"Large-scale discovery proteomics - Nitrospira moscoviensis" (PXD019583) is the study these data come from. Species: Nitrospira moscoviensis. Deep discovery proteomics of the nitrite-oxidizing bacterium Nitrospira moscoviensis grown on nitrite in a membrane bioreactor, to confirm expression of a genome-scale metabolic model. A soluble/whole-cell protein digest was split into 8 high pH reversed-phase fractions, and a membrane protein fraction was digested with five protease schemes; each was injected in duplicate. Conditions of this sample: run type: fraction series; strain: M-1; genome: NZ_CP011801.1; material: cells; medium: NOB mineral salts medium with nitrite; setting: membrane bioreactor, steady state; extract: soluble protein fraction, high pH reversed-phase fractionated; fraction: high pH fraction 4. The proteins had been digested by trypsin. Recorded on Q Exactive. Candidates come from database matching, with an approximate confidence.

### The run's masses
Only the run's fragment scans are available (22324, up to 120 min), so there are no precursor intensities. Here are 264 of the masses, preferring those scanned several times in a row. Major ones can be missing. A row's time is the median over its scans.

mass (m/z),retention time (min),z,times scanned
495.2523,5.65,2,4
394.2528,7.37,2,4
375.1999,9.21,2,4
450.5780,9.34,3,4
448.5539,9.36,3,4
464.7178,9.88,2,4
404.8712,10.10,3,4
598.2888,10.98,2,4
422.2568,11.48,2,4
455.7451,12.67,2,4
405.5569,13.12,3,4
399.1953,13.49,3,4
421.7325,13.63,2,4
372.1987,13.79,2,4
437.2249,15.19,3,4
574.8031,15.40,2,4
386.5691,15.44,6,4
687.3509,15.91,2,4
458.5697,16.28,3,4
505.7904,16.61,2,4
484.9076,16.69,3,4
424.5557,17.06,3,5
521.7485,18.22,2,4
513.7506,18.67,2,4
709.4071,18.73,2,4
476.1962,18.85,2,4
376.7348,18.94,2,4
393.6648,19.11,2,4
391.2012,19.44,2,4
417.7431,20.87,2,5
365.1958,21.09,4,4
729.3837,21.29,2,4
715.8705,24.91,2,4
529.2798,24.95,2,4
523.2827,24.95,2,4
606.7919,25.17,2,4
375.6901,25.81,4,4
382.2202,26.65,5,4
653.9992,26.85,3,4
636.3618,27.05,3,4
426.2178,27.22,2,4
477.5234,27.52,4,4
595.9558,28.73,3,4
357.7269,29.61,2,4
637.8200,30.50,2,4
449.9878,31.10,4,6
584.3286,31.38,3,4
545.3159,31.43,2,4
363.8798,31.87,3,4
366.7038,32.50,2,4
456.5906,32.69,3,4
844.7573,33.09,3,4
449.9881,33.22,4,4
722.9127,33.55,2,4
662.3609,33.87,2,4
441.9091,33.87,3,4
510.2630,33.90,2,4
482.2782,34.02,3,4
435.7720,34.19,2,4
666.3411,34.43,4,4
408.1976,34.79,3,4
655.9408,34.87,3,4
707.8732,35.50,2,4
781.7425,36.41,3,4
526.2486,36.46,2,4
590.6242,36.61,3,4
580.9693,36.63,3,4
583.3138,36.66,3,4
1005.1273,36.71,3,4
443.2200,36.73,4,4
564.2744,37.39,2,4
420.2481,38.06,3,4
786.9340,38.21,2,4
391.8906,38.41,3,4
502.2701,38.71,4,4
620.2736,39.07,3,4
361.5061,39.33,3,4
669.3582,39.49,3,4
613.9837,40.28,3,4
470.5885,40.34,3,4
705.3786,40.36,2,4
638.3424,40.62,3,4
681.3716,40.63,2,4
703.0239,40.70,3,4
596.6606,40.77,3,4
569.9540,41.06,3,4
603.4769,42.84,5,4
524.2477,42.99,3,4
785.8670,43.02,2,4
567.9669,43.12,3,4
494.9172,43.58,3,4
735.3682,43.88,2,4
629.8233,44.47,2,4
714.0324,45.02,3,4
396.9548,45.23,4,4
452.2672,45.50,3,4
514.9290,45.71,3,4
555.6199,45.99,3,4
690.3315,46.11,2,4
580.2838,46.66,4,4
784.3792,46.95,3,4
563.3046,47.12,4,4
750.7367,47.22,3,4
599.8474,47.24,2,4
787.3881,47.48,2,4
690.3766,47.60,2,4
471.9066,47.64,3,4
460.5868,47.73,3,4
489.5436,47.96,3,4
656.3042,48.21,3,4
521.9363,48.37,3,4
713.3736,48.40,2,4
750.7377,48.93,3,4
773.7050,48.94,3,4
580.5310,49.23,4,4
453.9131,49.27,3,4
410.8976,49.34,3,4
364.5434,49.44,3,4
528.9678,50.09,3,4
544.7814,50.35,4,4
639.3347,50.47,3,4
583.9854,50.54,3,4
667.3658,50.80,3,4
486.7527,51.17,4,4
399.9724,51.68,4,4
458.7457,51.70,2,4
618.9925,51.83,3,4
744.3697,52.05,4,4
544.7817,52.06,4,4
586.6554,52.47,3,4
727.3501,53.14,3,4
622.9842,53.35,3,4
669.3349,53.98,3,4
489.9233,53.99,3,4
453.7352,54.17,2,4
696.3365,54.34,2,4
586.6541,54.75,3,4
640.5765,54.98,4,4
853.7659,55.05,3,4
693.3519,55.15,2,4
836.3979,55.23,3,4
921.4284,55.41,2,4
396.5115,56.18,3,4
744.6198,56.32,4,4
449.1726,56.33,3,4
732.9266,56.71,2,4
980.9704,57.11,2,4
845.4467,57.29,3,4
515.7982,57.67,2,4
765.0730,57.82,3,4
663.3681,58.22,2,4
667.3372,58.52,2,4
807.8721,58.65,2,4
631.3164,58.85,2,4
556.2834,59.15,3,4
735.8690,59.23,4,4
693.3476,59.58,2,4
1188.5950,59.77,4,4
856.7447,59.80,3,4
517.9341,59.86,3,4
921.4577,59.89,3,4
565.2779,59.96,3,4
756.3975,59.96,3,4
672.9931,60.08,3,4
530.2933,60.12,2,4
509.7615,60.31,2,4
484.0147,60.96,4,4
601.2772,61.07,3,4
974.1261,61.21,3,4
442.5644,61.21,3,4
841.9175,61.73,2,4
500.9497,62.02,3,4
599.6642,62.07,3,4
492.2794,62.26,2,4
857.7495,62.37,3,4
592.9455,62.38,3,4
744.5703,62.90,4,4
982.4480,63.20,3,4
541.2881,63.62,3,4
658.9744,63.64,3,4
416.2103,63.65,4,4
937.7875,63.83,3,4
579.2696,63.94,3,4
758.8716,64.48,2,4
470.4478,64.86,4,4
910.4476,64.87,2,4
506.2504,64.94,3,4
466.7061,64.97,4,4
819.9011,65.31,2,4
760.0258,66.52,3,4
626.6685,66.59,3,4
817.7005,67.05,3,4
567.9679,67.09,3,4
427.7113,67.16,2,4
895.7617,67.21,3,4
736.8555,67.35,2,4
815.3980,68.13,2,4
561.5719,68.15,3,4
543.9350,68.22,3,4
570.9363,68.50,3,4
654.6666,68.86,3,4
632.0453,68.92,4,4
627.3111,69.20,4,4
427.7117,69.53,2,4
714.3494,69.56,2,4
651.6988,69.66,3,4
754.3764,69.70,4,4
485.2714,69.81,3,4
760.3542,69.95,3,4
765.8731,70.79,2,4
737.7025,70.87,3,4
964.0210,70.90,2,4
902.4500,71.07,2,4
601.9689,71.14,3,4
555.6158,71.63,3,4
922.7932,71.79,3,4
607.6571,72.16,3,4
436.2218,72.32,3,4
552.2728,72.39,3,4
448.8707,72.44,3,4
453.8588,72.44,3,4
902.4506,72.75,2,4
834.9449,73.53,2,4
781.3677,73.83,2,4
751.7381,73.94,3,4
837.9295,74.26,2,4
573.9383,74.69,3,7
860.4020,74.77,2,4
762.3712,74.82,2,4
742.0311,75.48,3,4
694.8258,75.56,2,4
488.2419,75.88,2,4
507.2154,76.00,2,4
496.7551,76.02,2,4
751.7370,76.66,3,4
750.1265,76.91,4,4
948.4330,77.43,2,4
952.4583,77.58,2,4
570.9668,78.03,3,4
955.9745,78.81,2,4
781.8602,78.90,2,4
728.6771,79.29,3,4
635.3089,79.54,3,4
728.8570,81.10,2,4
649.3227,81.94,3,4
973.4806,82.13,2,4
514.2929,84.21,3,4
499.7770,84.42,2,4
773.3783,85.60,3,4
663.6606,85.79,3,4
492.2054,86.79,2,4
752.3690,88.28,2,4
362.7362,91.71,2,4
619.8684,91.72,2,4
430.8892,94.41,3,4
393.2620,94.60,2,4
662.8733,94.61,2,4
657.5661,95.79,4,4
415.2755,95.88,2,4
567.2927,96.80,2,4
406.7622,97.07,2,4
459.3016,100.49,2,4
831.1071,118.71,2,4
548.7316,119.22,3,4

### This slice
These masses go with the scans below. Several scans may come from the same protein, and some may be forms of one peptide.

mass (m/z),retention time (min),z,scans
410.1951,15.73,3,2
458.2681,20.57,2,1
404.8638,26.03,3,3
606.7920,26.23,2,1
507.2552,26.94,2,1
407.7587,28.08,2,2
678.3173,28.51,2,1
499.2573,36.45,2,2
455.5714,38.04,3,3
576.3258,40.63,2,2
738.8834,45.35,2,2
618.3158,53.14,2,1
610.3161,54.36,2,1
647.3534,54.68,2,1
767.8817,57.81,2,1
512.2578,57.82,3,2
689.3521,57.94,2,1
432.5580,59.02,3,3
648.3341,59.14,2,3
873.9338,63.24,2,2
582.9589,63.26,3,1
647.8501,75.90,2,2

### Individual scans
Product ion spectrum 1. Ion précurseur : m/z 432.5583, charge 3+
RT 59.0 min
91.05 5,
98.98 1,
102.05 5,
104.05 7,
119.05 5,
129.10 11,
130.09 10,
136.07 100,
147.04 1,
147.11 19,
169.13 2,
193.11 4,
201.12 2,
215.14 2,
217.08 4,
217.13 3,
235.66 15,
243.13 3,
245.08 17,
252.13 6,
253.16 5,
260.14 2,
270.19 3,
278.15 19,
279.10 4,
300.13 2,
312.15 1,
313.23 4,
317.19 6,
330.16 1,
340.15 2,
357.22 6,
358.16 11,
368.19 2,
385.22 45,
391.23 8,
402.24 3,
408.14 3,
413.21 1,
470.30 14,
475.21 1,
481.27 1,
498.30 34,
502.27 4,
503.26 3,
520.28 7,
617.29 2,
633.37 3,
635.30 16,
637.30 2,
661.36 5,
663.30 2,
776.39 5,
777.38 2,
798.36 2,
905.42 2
Fragment matches: y1+ +K = 147.11, y2+ +M = 278.15, y3+ +L = 391.23, y4+ +E = 520.28, y5+ +D = 635.30, y6+ +Y = 798.36, b2+ +IR = 270.19, b3+ +D = 385.22, b3++ = 193.11, b4+ +I = 498.30, b5+ +Y = 661.36, b6+ +D = 776.39, b7+ +E = 905.42, y1-H2O+ = 129.10, y1-NH3+ = 130.09, y2-H2O+ = 260.14, y4-H2O+ = 502.27, y4-NH3++ = 252.13, y5-H2O+ = 617.29, b2-NH3+ = 253.16, b3-NH3+ = 368.19, b4-NH3+ = 481.27, a3+ = 357.22, a4+ = 470.30, a5+ = 633.37, internal EL-CO = 215.14, internal DE-CO = 217.08, internal EL = 243.13, internal DE = 245.08, internal YD = 279.10, internal DEL-H2O = 340.15, internal DEL = 358.16, internal YDE = 408.14, imm E = 102.05, imm M = 104.05, imm Y = 136.07
Putative IDs: {"IRDIYDELMK": "near certain"}

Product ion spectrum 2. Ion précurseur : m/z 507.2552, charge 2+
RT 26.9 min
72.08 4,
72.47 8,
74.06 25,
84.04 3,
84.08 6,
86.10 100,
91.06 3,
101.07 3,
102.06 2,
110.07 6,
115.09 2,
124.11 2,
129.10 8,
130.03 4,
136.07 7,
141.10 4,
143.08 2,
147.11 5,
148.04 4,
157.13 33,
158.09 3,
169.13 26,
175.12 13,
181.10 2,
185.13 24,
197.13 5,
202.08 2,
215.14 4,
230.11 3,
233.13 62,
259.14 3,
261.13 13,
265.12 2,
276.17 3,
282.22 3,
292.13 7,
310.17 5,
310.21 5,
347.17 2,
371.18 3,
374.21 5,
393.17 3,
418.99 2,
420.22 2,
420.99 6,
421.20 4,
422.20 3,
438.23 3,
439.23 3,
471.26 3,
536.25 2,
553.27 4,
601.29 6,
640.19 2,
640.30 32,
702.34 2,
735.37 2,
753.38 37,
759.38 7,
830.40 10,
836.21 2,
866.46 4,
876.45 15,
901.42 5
Fragment matches: y1+ +R = 175.12, y2+ +T = 276.17, y4+ +NY = 553.27, y5+ +S = 640.30, y6+ +I = 753.38, y7+ +I = 866.46, b2+ +M[Oxidation]I = 261.13, b3+ +I = 374.21, y1-NH3+ = 158.09, y2-NH3+ = 259.14, y3-NH3+ = 422.20, y6-H2O+ = 735.37, b2-CH4SO+ = 197.13, b3-CH4SO+ = 310.21, a2+ = 233.13, internal SN = 202.08, internal YT = 265.12, imm T = 74.06, imm L/I = 86.10, imm Y = 136.07
Putative IDs: {"M[Oxidation]IISNYTR": "near certain"}

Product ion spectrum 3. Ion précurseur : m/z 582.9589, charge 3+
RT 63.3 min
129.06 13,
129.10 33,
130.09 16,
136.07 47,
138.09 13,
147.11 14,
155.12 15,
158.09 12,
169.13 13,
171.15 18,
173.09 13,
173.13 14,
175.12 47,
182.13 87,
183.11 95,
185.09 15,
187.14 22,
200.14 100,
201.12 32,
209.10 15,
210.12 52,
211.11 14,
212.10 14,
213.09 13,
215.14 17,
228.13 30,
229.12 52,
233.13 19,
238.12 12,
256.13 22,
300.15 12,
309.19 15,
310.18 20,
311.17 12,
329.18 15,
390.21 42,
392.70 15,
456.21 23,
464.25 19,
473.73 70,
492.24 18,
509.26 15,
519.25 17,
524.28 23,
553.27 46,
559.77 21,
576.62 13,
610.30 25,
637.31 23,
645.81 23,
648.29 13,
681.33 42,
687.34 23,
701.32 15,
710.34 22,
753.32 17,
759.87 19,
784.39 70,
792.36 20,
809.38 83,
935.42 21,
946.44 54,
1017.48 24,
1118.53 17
Fragment matches: y1+ +R = 175.12, y4+ +YSV = 524.28, y5+ +Y = 687.34, y6+ +P = 784.39, y6++ = 392.70, b2+ +IT = 215.14, b3+ +N = 329.18, b4+ +Y = 492.24, y1-NH3+ = 158.09, b3-H2O+ = 311.17, b8-NH3+ = 946.44, a2+ = 187.14, a4+ = 464.25, internal QTEP = 456.21, internal NYIQ = 519.25, imm Y = 136.07
Putative IDs: {"ITNYIQTEPYYSVR": "near certain"}

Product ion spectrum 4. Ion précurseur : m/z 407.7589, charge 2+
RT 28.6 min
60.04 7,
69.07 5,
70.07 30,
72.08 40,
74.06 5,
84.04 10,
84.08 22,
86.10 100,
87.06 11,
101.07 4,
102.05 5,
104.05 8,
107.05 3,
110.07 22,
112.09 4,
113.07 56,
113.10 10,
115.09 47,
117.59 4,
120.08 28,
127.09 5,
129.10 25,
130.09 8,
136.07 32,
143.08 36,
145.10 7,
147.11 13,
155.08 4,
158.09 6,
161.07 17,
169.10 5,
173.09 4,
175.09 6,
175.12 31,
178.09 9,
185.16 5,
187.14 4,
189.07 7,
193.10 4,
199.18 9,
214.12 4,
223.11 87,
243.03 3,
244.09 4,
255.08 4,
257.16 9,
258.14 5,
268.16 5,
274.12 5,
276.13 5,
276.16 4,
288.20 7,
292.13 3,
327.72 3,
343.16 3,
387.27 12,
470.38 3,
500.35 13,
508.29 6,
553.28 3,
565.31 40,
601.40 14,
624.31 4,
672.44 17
Fragment matches: y1+ +R = 175.12, y2+ +L = 288.20, y3+ +V = 387.27, y4+ +L = 500.35, y5+ +T = 601.40, y6+ +A = 672.44, b2+ +AA = 143.08, b3+ +A = 214.12, y1-NH3+ = 158.09, y6-H2O++ = 327.72, a2+ = 115.09, imm V = 72.08, imm T = 74.06, imm L/I = 86.10, imm R-NH3 = 112.09
Putative IDs: {"AAATLVLR": "near certain"}

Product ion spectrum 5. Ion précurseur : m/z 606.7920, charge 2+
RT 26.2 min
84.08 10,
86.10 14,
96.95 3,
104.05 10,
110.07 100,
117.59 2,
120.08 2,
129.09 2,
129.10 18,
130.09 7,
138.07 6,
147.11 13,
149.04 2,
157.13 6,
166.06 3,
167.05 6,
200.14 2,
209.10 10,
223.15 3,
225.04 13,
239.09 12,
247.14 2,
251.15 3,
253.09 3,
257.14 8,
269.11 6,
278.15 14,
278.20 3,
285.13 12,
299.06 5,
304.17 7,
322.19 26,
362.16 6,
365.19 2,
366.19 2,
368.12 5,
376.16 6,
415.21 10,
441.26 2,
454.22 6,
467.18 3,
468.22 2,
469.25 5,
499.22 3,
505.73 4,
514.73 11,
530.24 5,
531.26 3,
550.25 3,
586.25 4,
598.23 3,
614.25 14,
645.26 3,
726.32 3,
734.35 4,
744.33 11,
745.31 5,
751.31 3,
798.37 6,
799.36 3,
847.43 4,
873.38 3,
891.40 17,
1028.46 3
Fragment matches: y1+ +K = 147.11, y2+ +M = 278.15, y3+ +H = 415.21, y4+ +D = 530.24, y5+ +D = 645.26, y6+ +V = 744.33, y7+ +F = 891.40, y8+ +H = 1028.46, y8++ = 514.73, y9++ +A = 550.25, b3+ +LAH = 322.19, b4+ +F = 469.25, b7+ +VDD = 798.37, b8++ +H = 468.22, y1-H2O+ = 129.10, y1-NH3+ = 130.09, y6-H2O+ = 726.32, y7-H2O+ = 873.38, y8-H2O++ = 505.73, b3-H2O+ = 304.17, a2+ = 157.13, a4+ = 441.26, internal AH = 209.10, internal FV = 247.14, internal DH = 253.09, internal HF-CO = 257.14, internal HM = 269.11, internal HF = 285.13, internal DDH = 368.12, internal VDDH = 467.18, internal HFVD = 499.22, imm K-NH3 = 84.08, imm L/I = 86.10, imm M = 104.05, imm H = 110.07, imm F = 120.08
Putative IDs: {"LAHFVDDHMK": "near certain"}

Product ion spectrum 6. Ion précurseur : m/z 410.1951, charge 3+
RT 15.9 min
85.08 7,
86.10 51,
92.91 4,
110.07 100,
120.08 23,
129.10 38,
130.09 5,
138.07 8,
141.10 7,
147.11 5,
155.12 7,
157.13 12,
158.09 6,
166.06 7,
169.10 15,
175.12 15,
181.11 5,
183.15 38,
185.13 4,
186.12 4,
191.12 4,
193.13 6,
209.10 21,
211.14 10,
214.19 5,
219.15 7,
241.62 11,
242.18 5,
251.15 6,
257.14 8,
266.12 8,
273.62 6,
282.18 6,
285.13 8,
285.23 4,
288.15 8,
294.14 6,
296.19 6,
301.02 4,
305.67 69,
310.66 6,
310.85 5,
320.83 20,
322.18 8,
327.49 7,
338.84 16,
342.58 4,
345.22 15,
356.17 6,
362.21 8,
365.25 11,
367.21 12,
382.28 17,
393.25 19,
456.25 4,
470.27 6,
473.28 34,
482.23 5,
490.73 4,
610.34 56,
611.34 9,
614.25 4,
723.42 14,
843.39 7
Compared with scan 5, this peptide measures about 15.99 Da heavier. The peaks in common include scan 5's b3+ and y1+. Shifted by that mass: scan 5's y2+ to 294.14.
Fragment matches: y1+ +K = 147.11, y2+ +M[Oxidation] = 294.14, y4++ +DH = 273.62, b2+ +LA = 185.13, b3+ +H = 322.18, y1-H2O+ = 129.10, y1-NH3+ = 130.09, y3-CH4SO+ = 367.21, y4-CH4SO+ = 482.23, y4-CH4SO++ = 241.62, a2+ = 157.13, internal AHF = 356.17, imm L/I = 86.10, imm H = 110.07, imm F = 120.08
Putative IDs: {"LAHFVDDHM[Oxidation]K": "very likely"}

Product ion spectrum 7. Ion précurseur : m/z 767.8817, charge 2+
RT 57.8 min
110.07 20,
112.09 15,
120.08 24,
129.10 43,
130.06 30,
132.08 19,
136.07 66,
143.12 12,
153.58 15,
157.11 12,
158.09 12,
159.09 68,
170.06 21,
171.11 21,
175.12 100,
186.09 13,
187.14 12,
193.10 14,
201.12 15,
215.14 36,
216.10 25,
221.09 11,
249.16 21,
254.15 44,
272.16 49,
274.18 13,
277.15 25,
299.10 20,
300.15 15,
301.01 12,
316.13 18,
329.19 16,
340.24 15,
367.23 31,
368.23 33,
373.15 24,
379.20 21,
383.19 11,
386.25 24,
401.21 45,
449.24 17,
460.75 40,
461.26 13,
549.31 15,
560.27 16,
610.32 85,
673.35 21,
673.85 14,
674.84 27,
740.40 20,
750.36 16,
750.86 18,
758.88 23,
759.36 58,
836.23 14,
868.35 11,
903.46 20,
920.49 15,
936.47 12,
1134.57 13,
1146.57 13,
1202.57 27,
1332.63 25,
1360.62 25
Fragment matches: y1+ +R = 175.12, y3+ +PE = 401.21, y7+ = 920.49, y7++ = 460.75, y10++ +GLE = 610.32, y11++ +E = 674.84, b2+ +WE = 316.13, b3+ +G = 373.15, y1-H2O+ = 157.11, y1-NH3+ = 158.09, y6-NH3+ = 740.40, y7-NH3+ = 903.46, prec-H2O++ = 758.88, prec-NH3++ = 759.36, internal EGL = 300.15, imm R-NH3 = 112.09, imm Y = 136.07, imm W = 159.09
Putative IDs: {"WEGLEYSLRPER": "near certain"}

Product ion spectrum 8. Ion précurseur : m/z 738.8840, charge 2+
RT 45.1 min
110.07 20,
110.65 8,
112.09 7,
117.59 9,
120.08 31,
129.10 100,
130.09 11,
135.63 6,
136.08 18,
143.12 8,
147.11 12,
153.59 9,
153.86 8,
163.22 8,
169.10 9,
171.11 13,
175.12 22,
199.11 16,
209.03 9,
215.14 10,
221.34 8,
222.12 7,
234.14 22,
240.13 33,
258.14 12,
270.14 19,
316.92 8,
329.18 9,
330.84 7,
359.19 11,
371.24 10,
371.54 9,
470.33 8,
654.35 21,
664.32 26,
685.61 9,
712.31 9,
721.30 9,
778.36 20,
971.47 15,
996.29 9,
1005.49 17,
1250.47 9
Fragment matches: y1+ +K = 147.11, y2+ +S = 234.14, y6+ = 664.32, y7+ +N = 778.36, y9+ +NI = 1005.49, b2+ +EK = 258.14, b3+ +T = 359.19, y1-H2O+ = 129.10, y1-NH3+ = 130.09, b2-H2O+ = 240.13, imm F = 120.08
Putative IDs: {"EKTLNINPDAFSK": "near certain"}

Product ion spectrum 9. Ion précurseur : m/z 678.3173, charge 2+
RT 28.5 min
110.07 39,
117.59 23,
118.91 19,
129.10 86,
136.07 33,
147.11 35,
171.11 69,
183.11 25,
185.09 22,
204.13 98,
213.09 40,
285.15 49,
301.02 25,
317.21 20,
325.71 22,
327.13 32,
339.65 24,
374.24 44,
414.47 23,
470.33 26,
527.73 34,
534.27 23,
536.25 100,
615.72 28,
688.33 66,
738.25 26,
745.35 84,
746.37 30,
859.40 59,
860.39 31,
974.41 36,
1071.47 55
Fragment matches: y1+ +K = 147.11, y2+ +G = 204.13, y3+ +L = 317.21, y4+ +G = 374.24, y5+ +C[Carbamidomethyl] = 534.27, y7+ +PG = 688.33, y8+ +G = 745.35, y9+ +N = 859.40, y11+ +PD = 1071.47, y11++ = 536.25, b2+ +LG = 171.11, b3+ +N = 285.15, y1-H2O+ = 129.10, y11-NH3++ = 527.73, internal PD-CO = 185.09, internal PD = 213.09, internal NPD = 327.13
Putative IDs: {"LGNPDNGPGC[Carbamidomethyl]GLGK": "near certain"}

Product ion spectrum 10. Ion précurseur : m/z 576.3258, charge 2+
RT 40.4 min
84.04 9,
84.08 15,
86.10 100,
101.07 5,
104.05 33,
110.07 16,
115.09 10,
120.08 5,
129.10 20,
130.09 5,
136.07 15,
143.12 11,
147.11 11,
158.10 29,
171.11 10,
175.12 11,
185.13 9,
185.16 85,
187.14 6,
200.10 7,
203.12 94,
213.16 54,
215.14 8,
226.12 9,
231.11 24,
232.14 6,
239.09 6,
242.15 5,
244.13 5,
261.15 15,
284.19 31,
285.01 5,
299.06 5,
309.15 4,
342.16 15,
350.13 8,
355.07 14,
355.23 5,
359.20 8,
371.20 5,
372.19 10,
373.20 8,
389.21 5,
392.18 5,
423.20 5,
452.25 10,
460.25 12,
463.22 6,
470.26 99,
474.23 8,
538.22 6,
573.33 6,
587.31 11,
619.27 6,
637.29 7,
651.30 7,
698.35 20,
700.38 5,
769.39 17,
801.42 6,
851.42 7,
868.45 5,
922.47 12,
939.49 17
Fragment matches: y1+ +K = 147.11, y3+ +PE = 373.20, y4+ +P = 470.26, y6+ +PM = 698.35, y7+ +A = 769.39, y8+ +V = 868.45, y9+ +A = 939.49, b2+ +VI = 213.16, b3+ +A = 284.19, y1-H2O+ = 129.10, y1-NH3+ = 130.09, y4-H2O+ = 452.25, y9-NH3+ = 922.47, a2+ = 185.16, internal AV-CO = 143.12, internal AV = 171.11, internal IA = 185.13, internal AVA = 242.15, internal IAVA = 355.23, internal PMPP = 423.20, imm E-H2O = 84.04, imm K-NH3 = 84.08, imm L/I = 86.10, imm M = 104.05
Putative IDs: {"VIAVAPMPPEK": "near certain"}
Probably co-isolated: MVADYLAQNK/2 at m/z 576.79, with b2+ = 231.11, y2+ = 261.15, y3+ = 389.21, y4+ = 460.25, y5+ = 573.33, y7+ = 851.42

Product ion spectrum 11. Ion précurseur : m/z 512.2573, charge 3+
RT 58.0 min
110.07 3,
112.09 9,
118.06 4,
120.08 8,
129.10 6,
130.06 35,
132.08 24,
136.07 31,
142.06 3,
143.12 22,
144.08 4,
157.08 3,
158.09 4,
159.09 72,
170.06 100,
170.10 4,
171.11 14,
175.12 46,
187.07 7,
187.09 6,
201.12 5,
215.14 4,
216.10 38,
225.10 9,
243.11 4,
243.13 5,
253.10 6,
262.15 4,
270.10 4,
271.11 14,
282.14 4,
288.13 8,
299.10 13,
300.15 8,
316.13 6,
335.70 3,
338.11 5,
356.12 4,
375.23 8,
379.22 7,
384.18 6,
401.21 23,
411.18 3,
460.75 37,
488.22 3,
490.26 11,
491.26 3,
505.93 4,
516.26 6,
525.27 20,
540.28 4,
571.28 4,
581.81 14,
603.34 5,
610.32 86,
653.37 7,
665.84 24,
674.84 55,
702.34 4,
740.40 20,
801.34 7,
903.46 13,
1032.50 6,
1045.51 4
Same neutral mass as scan 7, in a different charge state and at about the same time. Shared peaks include scan 7's b2+, y1+, y3+, y7++, y10++ and y11++.
Fragment matches: y1+ +R = 175.12, y3+ +PE = 401.21, y5++ +LR = 335.70, y6++ +S = 379.22, y7++ +Y = 460.75, y8++ +E = 525.27, y9++ +L = 581.81, y10++ +G = 610.32, y11++ +E = 674.84, b2+ +WE = 316.13, y1-NH3+ = 158.09, y3-NH3+ = 384.18, y4-NH3+ = 540.28, y5-NH3+ = 653.37, y6-NH3+ = 740.40, y7-NH3+ = 903.46, y8-NH3+ = 1032.50, y8-H2O++ = 516.26, y11-H2O++ = 665.84, a2+ = 288.13, internal GL-CO = 143.12, internal GL = 171.11, internal EG = 187.07, internal SL = 201.12, internal EGL-H2O = 282.14, internal EGL = 300.15, imm R-NH3 = 112.09, imm Y = 136.07, imm W = 159.09
Putative IDs: {"WEGLEYSLRPER": "near certain"}

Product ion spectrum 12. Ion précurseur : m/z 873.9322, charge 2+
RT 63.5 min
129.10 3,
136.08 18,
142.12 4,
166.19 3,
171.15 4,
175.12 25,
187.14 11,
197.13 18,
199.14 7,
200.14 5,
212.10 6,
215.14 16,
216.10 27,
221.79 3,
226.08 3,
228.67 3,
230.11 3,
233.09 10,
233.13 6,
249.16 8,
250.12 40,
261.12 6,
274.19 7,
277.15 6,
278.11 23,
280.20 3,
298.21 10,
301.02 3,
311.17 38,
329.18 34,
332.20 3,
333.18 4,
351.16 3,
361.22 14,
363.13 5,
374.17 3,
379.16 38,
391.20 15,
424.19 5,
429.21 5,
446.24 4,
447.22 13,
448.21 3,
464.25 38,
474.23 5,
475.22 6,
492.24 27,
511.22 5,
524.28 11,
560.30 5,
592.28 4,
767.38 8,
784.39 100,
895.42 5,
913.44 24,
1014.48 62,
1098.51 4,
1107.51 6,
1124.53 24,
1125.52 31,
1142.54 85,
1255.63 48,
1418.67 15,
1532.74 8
The same neutral mass as scan 3, at another charge and at about the same time. Recurring here: that scan's b2+, b3+, b4+, y1+, y4+ and y6+.
Fragment matches: y1+ +R = 175.12, y2+ +V = 274.19, y3+ +S = 361.22, y4+ +Y = 524.28, y6+ +PY = 784.39, y7+ +E = 913.44, y8+ +T = 1014.48, y9+ +Q = 1142.54, y10+ +I = 1255.63, y11+ +Y = 1418.67, y12+ +N = 1532.74, b2+ +IT = 215.14, b3+ +N = 329.18, b4+ +Y = 492.24, y6-NH3+ = 767.38, y7-H2O+ = 895.42, y7-H2O++ = 448.21, y9-H2O+ = 1124.53, y9-NH3+ = 1125.52, b2-H2O+ = 197.13, b3-H2O+ = 311.17, b4-H2O+ = 474.23, b4-NH3+ = 475.22, a2+ = 187.14, a4+ = 464.25, internal QT-H2O = 212.10, internal TN = 216.10, internal QT = 230.11, internal PY-CO = 233.13, internal YI-CO = 249.16, internal NY-CO = 250.12, internal PY = 261.12, internal YI = 277.15, internal NY = 278.11, internal TNY = 379.16, internal NYI = 391.20, internal PYY = 424.19, internal PYYS = 511.22, imm Y = 136.08
Putative IDs: {"ITNYIQTEPYYSVR": "near certain"}

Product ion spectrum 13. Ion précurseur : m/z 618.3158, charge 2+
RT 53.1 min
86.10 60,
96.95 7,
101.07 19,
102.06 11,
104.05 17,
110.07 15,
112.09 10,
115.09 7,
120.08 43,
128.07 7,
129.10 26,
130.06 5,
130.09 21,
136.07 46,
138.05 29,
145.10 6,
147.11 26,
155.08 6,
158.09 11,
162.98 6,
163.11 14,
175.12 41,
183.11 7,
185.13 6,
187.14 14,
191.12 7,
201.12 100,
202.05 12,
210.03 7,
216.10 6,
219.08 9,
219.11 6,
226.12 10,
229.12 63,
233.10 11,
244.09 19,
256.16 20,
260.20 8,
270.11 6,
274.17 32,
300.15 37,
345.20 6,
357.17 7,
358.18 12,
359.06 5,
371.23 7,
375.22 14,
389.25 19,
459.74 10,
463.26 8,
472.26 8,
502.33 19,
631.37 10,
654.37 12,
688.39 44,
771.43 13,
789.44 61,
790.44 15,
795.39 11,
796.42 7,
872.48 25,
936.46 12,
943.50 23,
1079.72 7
Fragment matches: y1+ +R = 175.12, y3+ +TL = 389.25, y4+ +I = 502.33, y5+ +E = 631.37, y6+ +G = 688.39, y7+ +T = 789.44, y8+ +M[Oxidation] = 936.46, b2+ +DL = 229.12, b3+ +A = 300.15, y1-NH3+ = 158.09, y3-H2O+ = 371.23, y7-H2O+ = 771.43, y8-CH4SO+ = 872.48, y8-H2O++ = 459.74, a2+ = 201.12, internal LA = 185.13, internal AM[Oxidation] = 219.08, imm L/I = 86.10, imm E = 102.06, imm M = 104.05, imm R-NH3 = 112.09
Putative IDs: {"DLAM[Oxidation]TGEITLR": "near certain"}

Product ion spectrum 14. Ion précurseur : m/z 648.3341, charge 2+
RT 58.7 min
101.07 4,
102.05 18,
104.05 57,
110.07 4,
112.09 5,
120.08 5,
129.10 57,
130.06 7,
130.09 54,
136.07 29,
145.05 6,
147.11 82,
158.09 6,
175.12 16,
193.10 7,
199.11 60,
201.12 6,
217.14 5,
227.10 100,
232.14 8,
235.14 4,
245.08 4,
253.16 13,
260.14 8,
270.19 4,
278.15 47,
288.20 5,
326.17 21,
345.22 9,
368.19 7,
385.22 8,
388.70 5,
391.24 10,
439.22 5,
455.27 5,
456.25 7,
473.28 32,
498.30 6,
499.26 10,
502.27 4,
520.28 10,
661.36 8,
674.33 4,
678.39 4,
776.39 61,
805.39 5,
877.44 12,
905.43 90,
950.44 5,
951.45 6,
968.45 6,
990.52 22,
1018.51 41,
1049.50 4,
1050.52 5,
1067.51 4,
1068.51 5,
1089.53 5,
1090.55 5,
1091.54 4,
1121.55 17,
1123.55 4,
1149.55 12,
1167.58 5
The same neutral mass as scan 1, at another charge and at about the same time. Shared peaks include that scan's b4+, b5+, b6+, b7+, y1+, y2+, y3+ and y4+.
Fragment matches: y1+ +K = 147.11, y2+ +M = 278.15, y3+ +L = 391.24, y4+ +E = 520.28, b2+ +IR = 270.19, b3+ +D = 385.22, b4+ +I = 498.30, b5+ +Y = 661.36, b6+ +D = 776.39, b6++ = 388.70, b7+ +E = 905.43, b8+ +L = 1018.51, b9+ +M = 1149.55, y1-H2O+ = 129.10, y1-NH3+ = 130.09, y2-H2O+ = 260.14, y4-H2O+ = 502.27, b2-NH3+ = 253.16, b3-NH3+ = 368.19, a7+ = 877.44, a8+ = 990.52, a9+ = 1121.55, internal DE = 245.08, imm E = 102.05, imm M = 104.05, imm R-NH3 = 112.09, imm Y = 136.07
Putative IDs: {"IRDIYDELMK": "near certain"}

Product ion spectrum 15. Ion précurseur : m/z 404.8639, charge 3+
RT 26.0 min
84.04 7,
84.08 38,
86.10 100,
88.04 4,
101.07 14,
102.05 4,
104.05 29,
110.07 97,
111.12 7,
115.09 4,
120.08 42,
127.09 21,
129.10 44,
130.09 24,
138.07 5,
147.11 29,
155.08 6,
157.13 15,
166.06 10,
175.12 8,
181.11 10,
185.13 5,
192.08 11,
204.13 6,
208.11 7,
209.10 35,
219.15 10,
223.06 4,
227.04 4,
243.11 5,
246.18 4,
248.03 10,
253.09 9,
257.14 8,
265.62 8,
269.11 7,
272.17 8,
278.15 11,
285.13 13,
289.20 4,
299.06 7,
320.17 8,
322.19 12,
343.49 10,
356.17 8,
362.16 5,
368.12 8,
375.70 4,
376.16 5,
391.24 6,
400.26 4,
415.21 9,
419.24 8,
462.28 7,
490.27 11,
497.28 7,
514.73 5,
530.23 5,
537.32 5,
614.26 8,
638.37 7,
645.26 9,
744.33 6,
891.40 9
Same neutral mass as scan 5, at another charge and at about the same time. Recurring here: that scan's y1+, y2+, y3+, y4+, y5+, y6+, y7+ and y8++.
Fragment matches: y1+ +K = 147.11, y2+ +M = 278.15, y3+ +H = 415.21, y3++ = 208.11, y4+ +D = 530.23, y4++ = 265.62, y5+ +D = 645.26, y6+ +V = 744.33, y7+ +F = 891.40, y8++ +H = 514.73, y8+++ = 343.49, b2+ +LA = 185.13, b3+ +H = 322.19, y1-H2O+ = 129.10, y1-NH3+ = 130.09, a2+ = 157.13, internal AH-CO = 181.11, internal AH = 209.10, internal DH = 253.09, internal HF-CO = 257.14, internal HM = 269.11, internal HF = 285.13, internal AHF = 356.17, internal DDH = 368.12, imm K-NH3 = 84.08, imm L/I = 86.10, imm D = 88.04, imm M = 104.05, imm H = 110.07, imm F = 120.08
Putative IDs: {"LAHFVDDHMK": "near certain"}

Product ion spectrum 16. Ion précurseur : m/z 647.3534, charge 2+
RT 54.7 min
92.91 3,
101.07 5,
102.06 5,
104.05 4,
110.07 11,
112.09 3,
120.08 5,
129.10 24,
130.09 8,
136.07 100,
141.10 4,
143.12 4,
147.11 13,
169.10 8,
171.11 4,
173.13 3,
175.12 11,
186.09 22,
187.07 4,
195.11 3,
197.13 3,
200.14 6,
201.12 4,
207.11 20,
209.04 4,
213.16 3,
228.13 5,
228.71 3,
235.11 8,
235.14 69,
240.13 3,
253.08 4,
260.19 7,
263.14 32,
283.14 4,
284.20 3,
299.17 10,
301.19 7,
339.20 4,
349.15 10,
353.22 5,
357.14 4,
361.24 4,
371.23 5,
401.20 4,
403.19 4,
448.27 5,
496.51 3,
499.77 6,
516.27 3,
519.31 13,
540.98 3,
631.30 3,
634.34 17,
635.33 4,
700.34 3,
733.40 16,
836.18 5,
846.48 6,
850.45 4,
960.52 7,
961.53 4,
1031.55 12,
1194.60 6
Fragment matches: y1+ +K = 147.11, y2+ +L = 260.19, y3+ +T = 361.24, y4+ +S = 448.27, y5+ +A = 519.31, y6+ +D = 634.34, y7+ +V = 733.40, b2+ +VY = 263.14, y1-H2O+ = 129.10, y1-NH3+ = 130.09, a2+ = 235.14, internal AN = 186.09, internal DA = 187.07, internal NL-CO = 200.14, internal YA-CO = 207.11, internal LV = 213.16, internal NL = 228.13, internal YA = 235.11, internal ANL = 299.17, internal YAN = 349.15, imm Y = 136.07
Putative IDs: {"VYANLVDASTLK": "near certain"}

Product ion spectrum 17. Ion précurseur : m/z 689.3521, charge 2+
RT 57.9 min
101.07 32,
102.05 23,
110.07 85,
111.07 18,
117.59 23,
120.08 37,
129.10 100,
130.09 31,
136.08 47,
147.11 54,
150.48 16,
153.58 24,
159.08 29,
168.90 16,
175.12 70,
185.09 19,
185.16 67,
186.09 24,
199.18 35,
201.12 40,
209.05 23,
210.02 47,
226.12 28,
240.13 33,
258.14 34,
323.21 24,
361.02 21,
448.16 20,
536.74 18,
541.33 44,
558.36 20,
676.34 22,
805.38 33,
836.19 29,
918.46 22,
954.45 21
Fragment matches: y1+ +R = 175.12, y6+ = 676.34, y7+ +E = 805.38, y8+ +L = 918.46, b2+ +AS = 159.08, b3+ +V = 258.14, b3-H2O+ = 240.13, imm E = 102.05
Putative IDs: {"ASVTTLEAEAVMR": "near certain"}

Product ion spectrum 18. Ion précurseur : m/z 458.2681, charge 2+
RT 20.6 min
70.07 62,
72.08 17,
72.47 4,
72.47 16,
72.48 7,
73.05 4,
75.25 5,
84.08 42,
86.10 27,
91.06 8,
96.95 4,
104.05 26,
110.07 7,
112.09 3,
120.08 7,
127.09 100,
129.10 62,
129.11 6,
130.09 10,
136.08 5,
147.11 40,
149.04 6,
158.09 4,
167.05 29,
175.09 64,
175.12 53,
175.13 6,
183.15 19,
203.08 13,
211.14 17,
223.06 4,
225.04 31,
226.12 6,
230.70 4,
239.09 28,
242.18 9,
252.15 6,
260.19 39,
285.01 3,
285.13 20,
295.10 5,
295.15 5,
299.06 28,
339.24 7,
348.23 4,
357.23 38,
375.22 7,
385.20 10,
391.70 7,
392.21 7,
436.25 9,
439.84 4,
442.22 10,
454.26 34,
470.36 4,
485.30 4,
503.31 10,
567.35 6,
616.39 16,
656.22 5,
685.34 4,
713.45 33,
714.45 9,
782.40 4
Fragment matches: y1+ +K = 147.11, y2+ +L = 260.19, y3+ +D = 375.22, y4+ +K = 503.31, y5+ +L = 616.39, y6+ +P = 713.45, y6++ = 357.23, b2+ +AM = 203.08, y1-H2O+ = 129.10, y1-NH3+ = 130.09, y2-H2O+ = 242.18, y4-H2O+ = 485.30, y6-H2O++ = 348.23, a2+ = 175.09, internal PLK = 339.24, internal PLKD = 454.26, internal PLKDL = 567.35, imm P = 70.07, imm K-NH3 = 84.08, imm L/I = 86.10, imm M = 104.05
Putative IDs: {"AMPLKDLK": "near certain"}

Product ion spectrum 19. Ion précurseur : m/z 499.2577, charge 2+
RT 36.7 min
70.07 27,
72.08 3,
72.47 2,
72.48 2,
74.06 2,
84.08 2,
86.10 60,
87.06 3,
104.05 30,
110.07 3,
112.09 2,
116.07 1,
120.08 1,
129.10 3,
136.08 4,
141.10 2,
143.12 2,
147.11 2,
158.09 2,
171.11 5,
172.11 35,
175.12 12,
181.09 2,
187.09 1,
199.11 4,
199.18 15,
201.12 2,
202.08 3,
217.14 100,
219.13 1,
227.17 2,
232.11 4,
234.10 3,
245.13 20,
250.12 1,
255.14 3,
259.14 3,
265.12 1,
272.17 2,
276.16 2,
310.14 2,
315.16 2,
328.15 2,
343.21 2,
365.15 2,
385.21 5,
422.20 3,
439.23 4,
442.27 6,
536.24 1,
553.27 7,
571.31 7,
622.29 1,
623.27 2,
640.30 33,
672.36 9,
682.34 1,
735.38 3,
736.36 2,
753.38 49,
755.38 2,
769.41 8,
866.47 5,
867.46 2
Compared with scan 2, the neutral mass is about 16.00 Da lighter. Shared peaks include that scan's y1+, y2+, y4+, y5+, y6+ and y7+. Moved by the same mass: that scan's b2+ to 245.13.
Fragment matches: y1+ +R = 175.12, y2+ +T = 276.16, y3+ +Y = 439.23, y4+ +N = 553.27, y5+ +S = 640.30, y6+ +I = 753.38, y7+ +I = 866.47, b2+ +MI = 245.13, y1-NH3+ = 158.09, y2-NH3+ = 259.14, y3-NH3+ = 422.20, y4-NH3+ = 536.24, y5-H2O+ = 622.29, y5-NH3+ = 623.27, y6-H2O+ = 735.38, y6-NH3+ = 736.36, a2+ = 217.14, internal II-CO = 199.18, internal IS = 201.12, internal SN = 202.08, internal II = 227.17, internal YT = 265.12, internal ISN = 315.16, internal SNY = 365.15, imm T = 74.06, imm L/I = 86.10, imm N = 87.06, imm M = 104.05, imm R-NH3 = 112.09, imm Y = 136.08
Putative IDs: {"MIISNYTR": "near certain"}

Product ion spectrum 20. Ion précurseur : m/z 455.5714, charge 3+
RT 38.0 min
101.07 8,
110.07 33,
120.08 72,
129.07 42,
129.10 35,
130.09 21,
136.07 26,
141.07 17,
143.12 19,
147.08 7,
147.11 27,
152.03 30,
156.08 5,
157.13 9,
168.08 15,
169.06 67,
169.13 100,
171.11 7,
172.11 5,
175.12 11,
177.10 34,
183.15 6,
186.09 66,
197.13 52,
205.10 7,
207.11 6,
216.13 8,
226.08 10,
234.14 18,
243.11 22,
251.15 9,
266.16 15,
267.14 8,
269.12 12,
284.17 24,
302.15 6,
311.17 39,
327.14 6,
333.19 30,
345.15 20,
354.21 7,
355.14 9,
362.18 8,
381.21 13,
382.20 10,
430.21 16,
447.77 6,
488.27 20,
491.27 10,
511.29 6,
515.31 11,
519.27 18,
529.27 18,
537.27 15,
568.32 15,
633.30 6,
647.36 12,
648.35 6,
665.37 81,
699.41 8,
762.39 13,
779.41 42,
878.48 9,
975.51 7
Fragment matches: y1+ +K = 147.11, y2+ +H = 284.17, y4+ +NL = 511.29, y5+ +G = 568.32, y6+ +P = 665.37, y6++ = 333.19, y7+ +N = 779.41, y8+ +V = 878.48, y9++ +P = 488.27, b2+ +GQ = 186.09, b3+ +G = 243.11, y1-H2O+ = 129.10, y1-NH3+ = 130.09, y2-H2O+ = 266.16, y2-NH3+ = 267.14, y6-NH3+ = 648.35, y7-NH3+ = 762.39, b2-H2O+ = 168.08, b2-NH3+ = 169.06, b3-NH3+ = 226.08, internal PV-CO = 169.13, internal GF-CO = 177.10, internal PV = 197.13, internal GF = 205.10, internal LH = 251.15, internal NPG = 269.12, internal GFP = 302.15, internal PVN = 311.17, internal PGNL = 382.20, internal QGFP = 430.21, internal PGNLH = 519.27, imm Q = 101.07, imm H = 110.07, imm F = 120.08
Putative IDs: {"GQGFPVNPGNLHK": "near certain"}

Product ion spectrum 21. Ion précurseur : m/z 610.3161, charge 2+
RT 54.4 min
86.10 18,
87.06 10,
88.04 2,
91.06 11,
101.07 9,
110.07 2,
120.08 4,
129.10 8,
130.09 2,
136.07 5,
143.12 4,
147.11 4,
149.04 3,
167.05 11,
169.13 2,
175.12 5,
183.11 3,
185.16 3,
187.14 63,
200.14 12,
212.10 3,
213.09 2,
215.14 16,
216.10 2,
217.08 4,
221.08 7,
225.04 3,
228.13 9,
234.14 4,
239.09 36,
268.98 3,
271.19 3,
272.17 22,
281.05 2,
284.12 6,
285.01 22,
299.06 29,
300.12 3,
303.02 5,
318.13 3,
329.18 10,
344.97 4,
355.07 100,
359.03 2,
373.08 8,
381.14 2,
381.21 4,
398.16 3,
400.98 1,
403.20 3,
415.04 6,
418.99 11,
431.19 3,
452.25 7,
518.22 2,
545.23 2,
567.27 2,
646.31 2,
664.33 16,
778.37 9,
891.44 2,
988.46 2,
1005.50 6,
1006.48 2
Against scan 8, the neutral mass is about 257.14 Da lighter. The peaks in common include that scan's y1+, y2+, y6+, y7+ and y9+.
Fragment matches: y1+ +K = 147.11, y2+ +S = 234.14, y3+ +F = 381.21, y4+ +A = 452.25, y5+ +D = 567.27, y6+ +P = 664.33, y7+ +N = 778.37, y9+ +NI = 1005.50, b2+ +TL = 215.14, b3+ +N = 329.18, y1-H2O+ = 129.10, y1-NH3+ = 130.09, y6-H2O+ = 646.31, y9-NH3+ = 988.46, a2+ = 187.14, internal PDA = 284.12, internal NPDA = 398.16, internal PDAF = 431.19, internal PDAFS = 518.22, imm L/I = 86.10, imm N = 87.06, imm D = 88.04, imm F = 120.08
Putative IDs: {"TLNINPDAFSK": "near certain"}

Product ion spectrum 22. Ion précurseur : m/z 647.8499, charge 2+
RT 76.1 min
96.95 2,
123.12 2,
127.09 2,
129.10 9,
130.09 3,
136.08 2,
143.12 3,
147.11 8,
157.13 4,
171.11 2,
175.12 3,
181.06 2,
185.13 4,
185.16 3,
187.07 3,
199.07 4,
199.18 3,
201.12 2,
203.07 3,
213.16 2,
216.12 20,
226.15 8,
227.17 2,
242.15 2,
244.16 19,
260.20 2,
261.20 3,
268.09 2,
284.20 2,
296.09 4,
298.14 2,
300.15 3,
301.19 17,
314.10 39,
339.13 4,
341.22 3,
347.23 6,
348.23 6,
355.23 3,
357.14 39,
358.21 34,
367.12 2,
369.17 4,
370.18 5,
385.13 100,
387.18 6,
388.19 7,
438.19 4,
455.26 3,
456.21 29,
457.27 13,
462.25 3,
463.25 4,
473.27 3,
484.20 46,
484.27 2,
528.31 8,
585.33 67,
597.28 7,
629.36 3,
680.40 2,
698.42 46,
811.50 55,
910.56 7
Fragment matches: y1+ +K = 147.11, y2+ +P = 244.16, y3+ +G = 301.19, y4+ +G = 358.21, y5+ +V = 457.27, y6+ +A = 528.31, y7+ +G = 585.33, y8+ +L = 698.42, y9+ +L = 811.50, y10+ +V = 910.56, b2+ +[Gln->pyro-Glu]-QS = 199.07, b3+ +D = 314.10, b4+ +A = 385.13, b5+ +V = 484.20, b6+ +L = 597.28, y1-H2O+ = 129.10, y1-NH3+ = 130.09, y2-H2O+ = 226.15, b2-H2O+ = 181.06, b3-H2O+ = 296.09, b4-H2O+ = 367.12, a4+ = 357.14, a5+ = 456.21, internal AV-CO = 143.12, internal AV = 171.11, internal VL-CO = 185.16, internal DA = 187.07, internal LL-CO = 199.18, internal SD = 203.07, internal VL = 213.16, internal LL = 227.17, internal LGA = 242.15, internal AVL = 284.20, internal LGAV = 341.22, internal LLGA = 355.23
Putative IDs: {"[Gln->pyro-Glu]-QSDAVLLGAVGGPK": "near certain"}

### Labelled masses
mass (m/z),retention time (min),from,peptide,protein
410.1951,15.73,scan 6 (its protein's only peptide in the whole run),LAHFVDDHM[Oxidation]K,Cell division protein ZapA (A0A0K2GIV8) (rests on one peptide)
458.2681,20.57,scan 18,AMPLKDLK,Putative Acriflavine resistance protein A (A0A0K2GCZ0)
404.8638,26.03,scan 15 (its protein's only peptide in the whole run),LAHFVDDHMK,Cell division protein ZapA (A0A0K2GIV8) (rests on one peptide)
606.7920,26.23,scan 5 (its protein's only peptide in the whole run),LAHFVDDHMK,Cell division protein ZapA (A0A0K2GIV8) (rests on one peptide)
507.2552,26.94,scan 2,M[Oxidation]IISNYTR,lon
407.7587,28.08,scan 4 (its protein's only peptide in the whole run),AAATLVLR,Putative Nucleotidyl transferase (A0A0K2GGR4) (rests on one peptide)
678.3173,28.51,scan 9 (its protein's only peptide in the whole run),LGNPDNGPGC[Carbamidomethyl]GLGK,Orotate phosphoribosyltransferase (Modular protein) (A0A0K2GK03) (rests on one peptide)
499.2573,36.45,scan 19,MIISNYTR,lon
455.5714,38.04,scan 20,GQGFPVNPGNLHK,lon
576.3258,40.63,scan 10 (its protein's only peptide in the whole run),VIAVAPMPPEK,Alternative thymidylate synthase-like protein (A0A0K2GJU8) (rests on one peptide)
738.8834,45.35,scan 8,EKTLNINPDAFSK,lon
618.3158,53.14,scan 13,DLAM[Oxidation]TGEITLR,lon
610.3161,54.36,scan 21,TLNINPDAFSK,lon
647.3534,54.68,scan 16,VYANLVDASTLK,leuB
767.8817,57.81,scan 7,WEGLEYSLRPER,leuB
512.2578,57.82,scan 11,WEGLEYSLRPER,leuB
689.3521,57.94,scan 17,ASVTTLEAEAVMR,lon
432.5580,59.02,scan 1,IRDIYDELMK,prcB
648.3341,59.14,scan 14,IRDIYDELMK,prcB
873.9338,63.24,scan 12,ITNYIQTEPYYSVR,lon
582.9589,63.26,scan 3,ITNYIQTEPYYSVR,lon
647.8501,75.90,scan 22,[Gln->pyro-Glu]-QSDAVLLGAVGGPK,leuB

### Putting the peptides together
- Scans 2, 3, 8, 12, 13, 17, 19, 20 and 21: 7 peptides of Lon protease (lon, A0A0K2GGH6). These scans cover residues 110-123, 132-144, 543-550, 577-589, 661-673 and 712-722 of its 835 residues.
- Scans 7, 11, 16 and 22: 3 peptides of 3-isopropylmalate dehydrogenase (leuB, A0A0K2G8M7). These scans cover residues 65-90 and 110-121 of its 357 residues.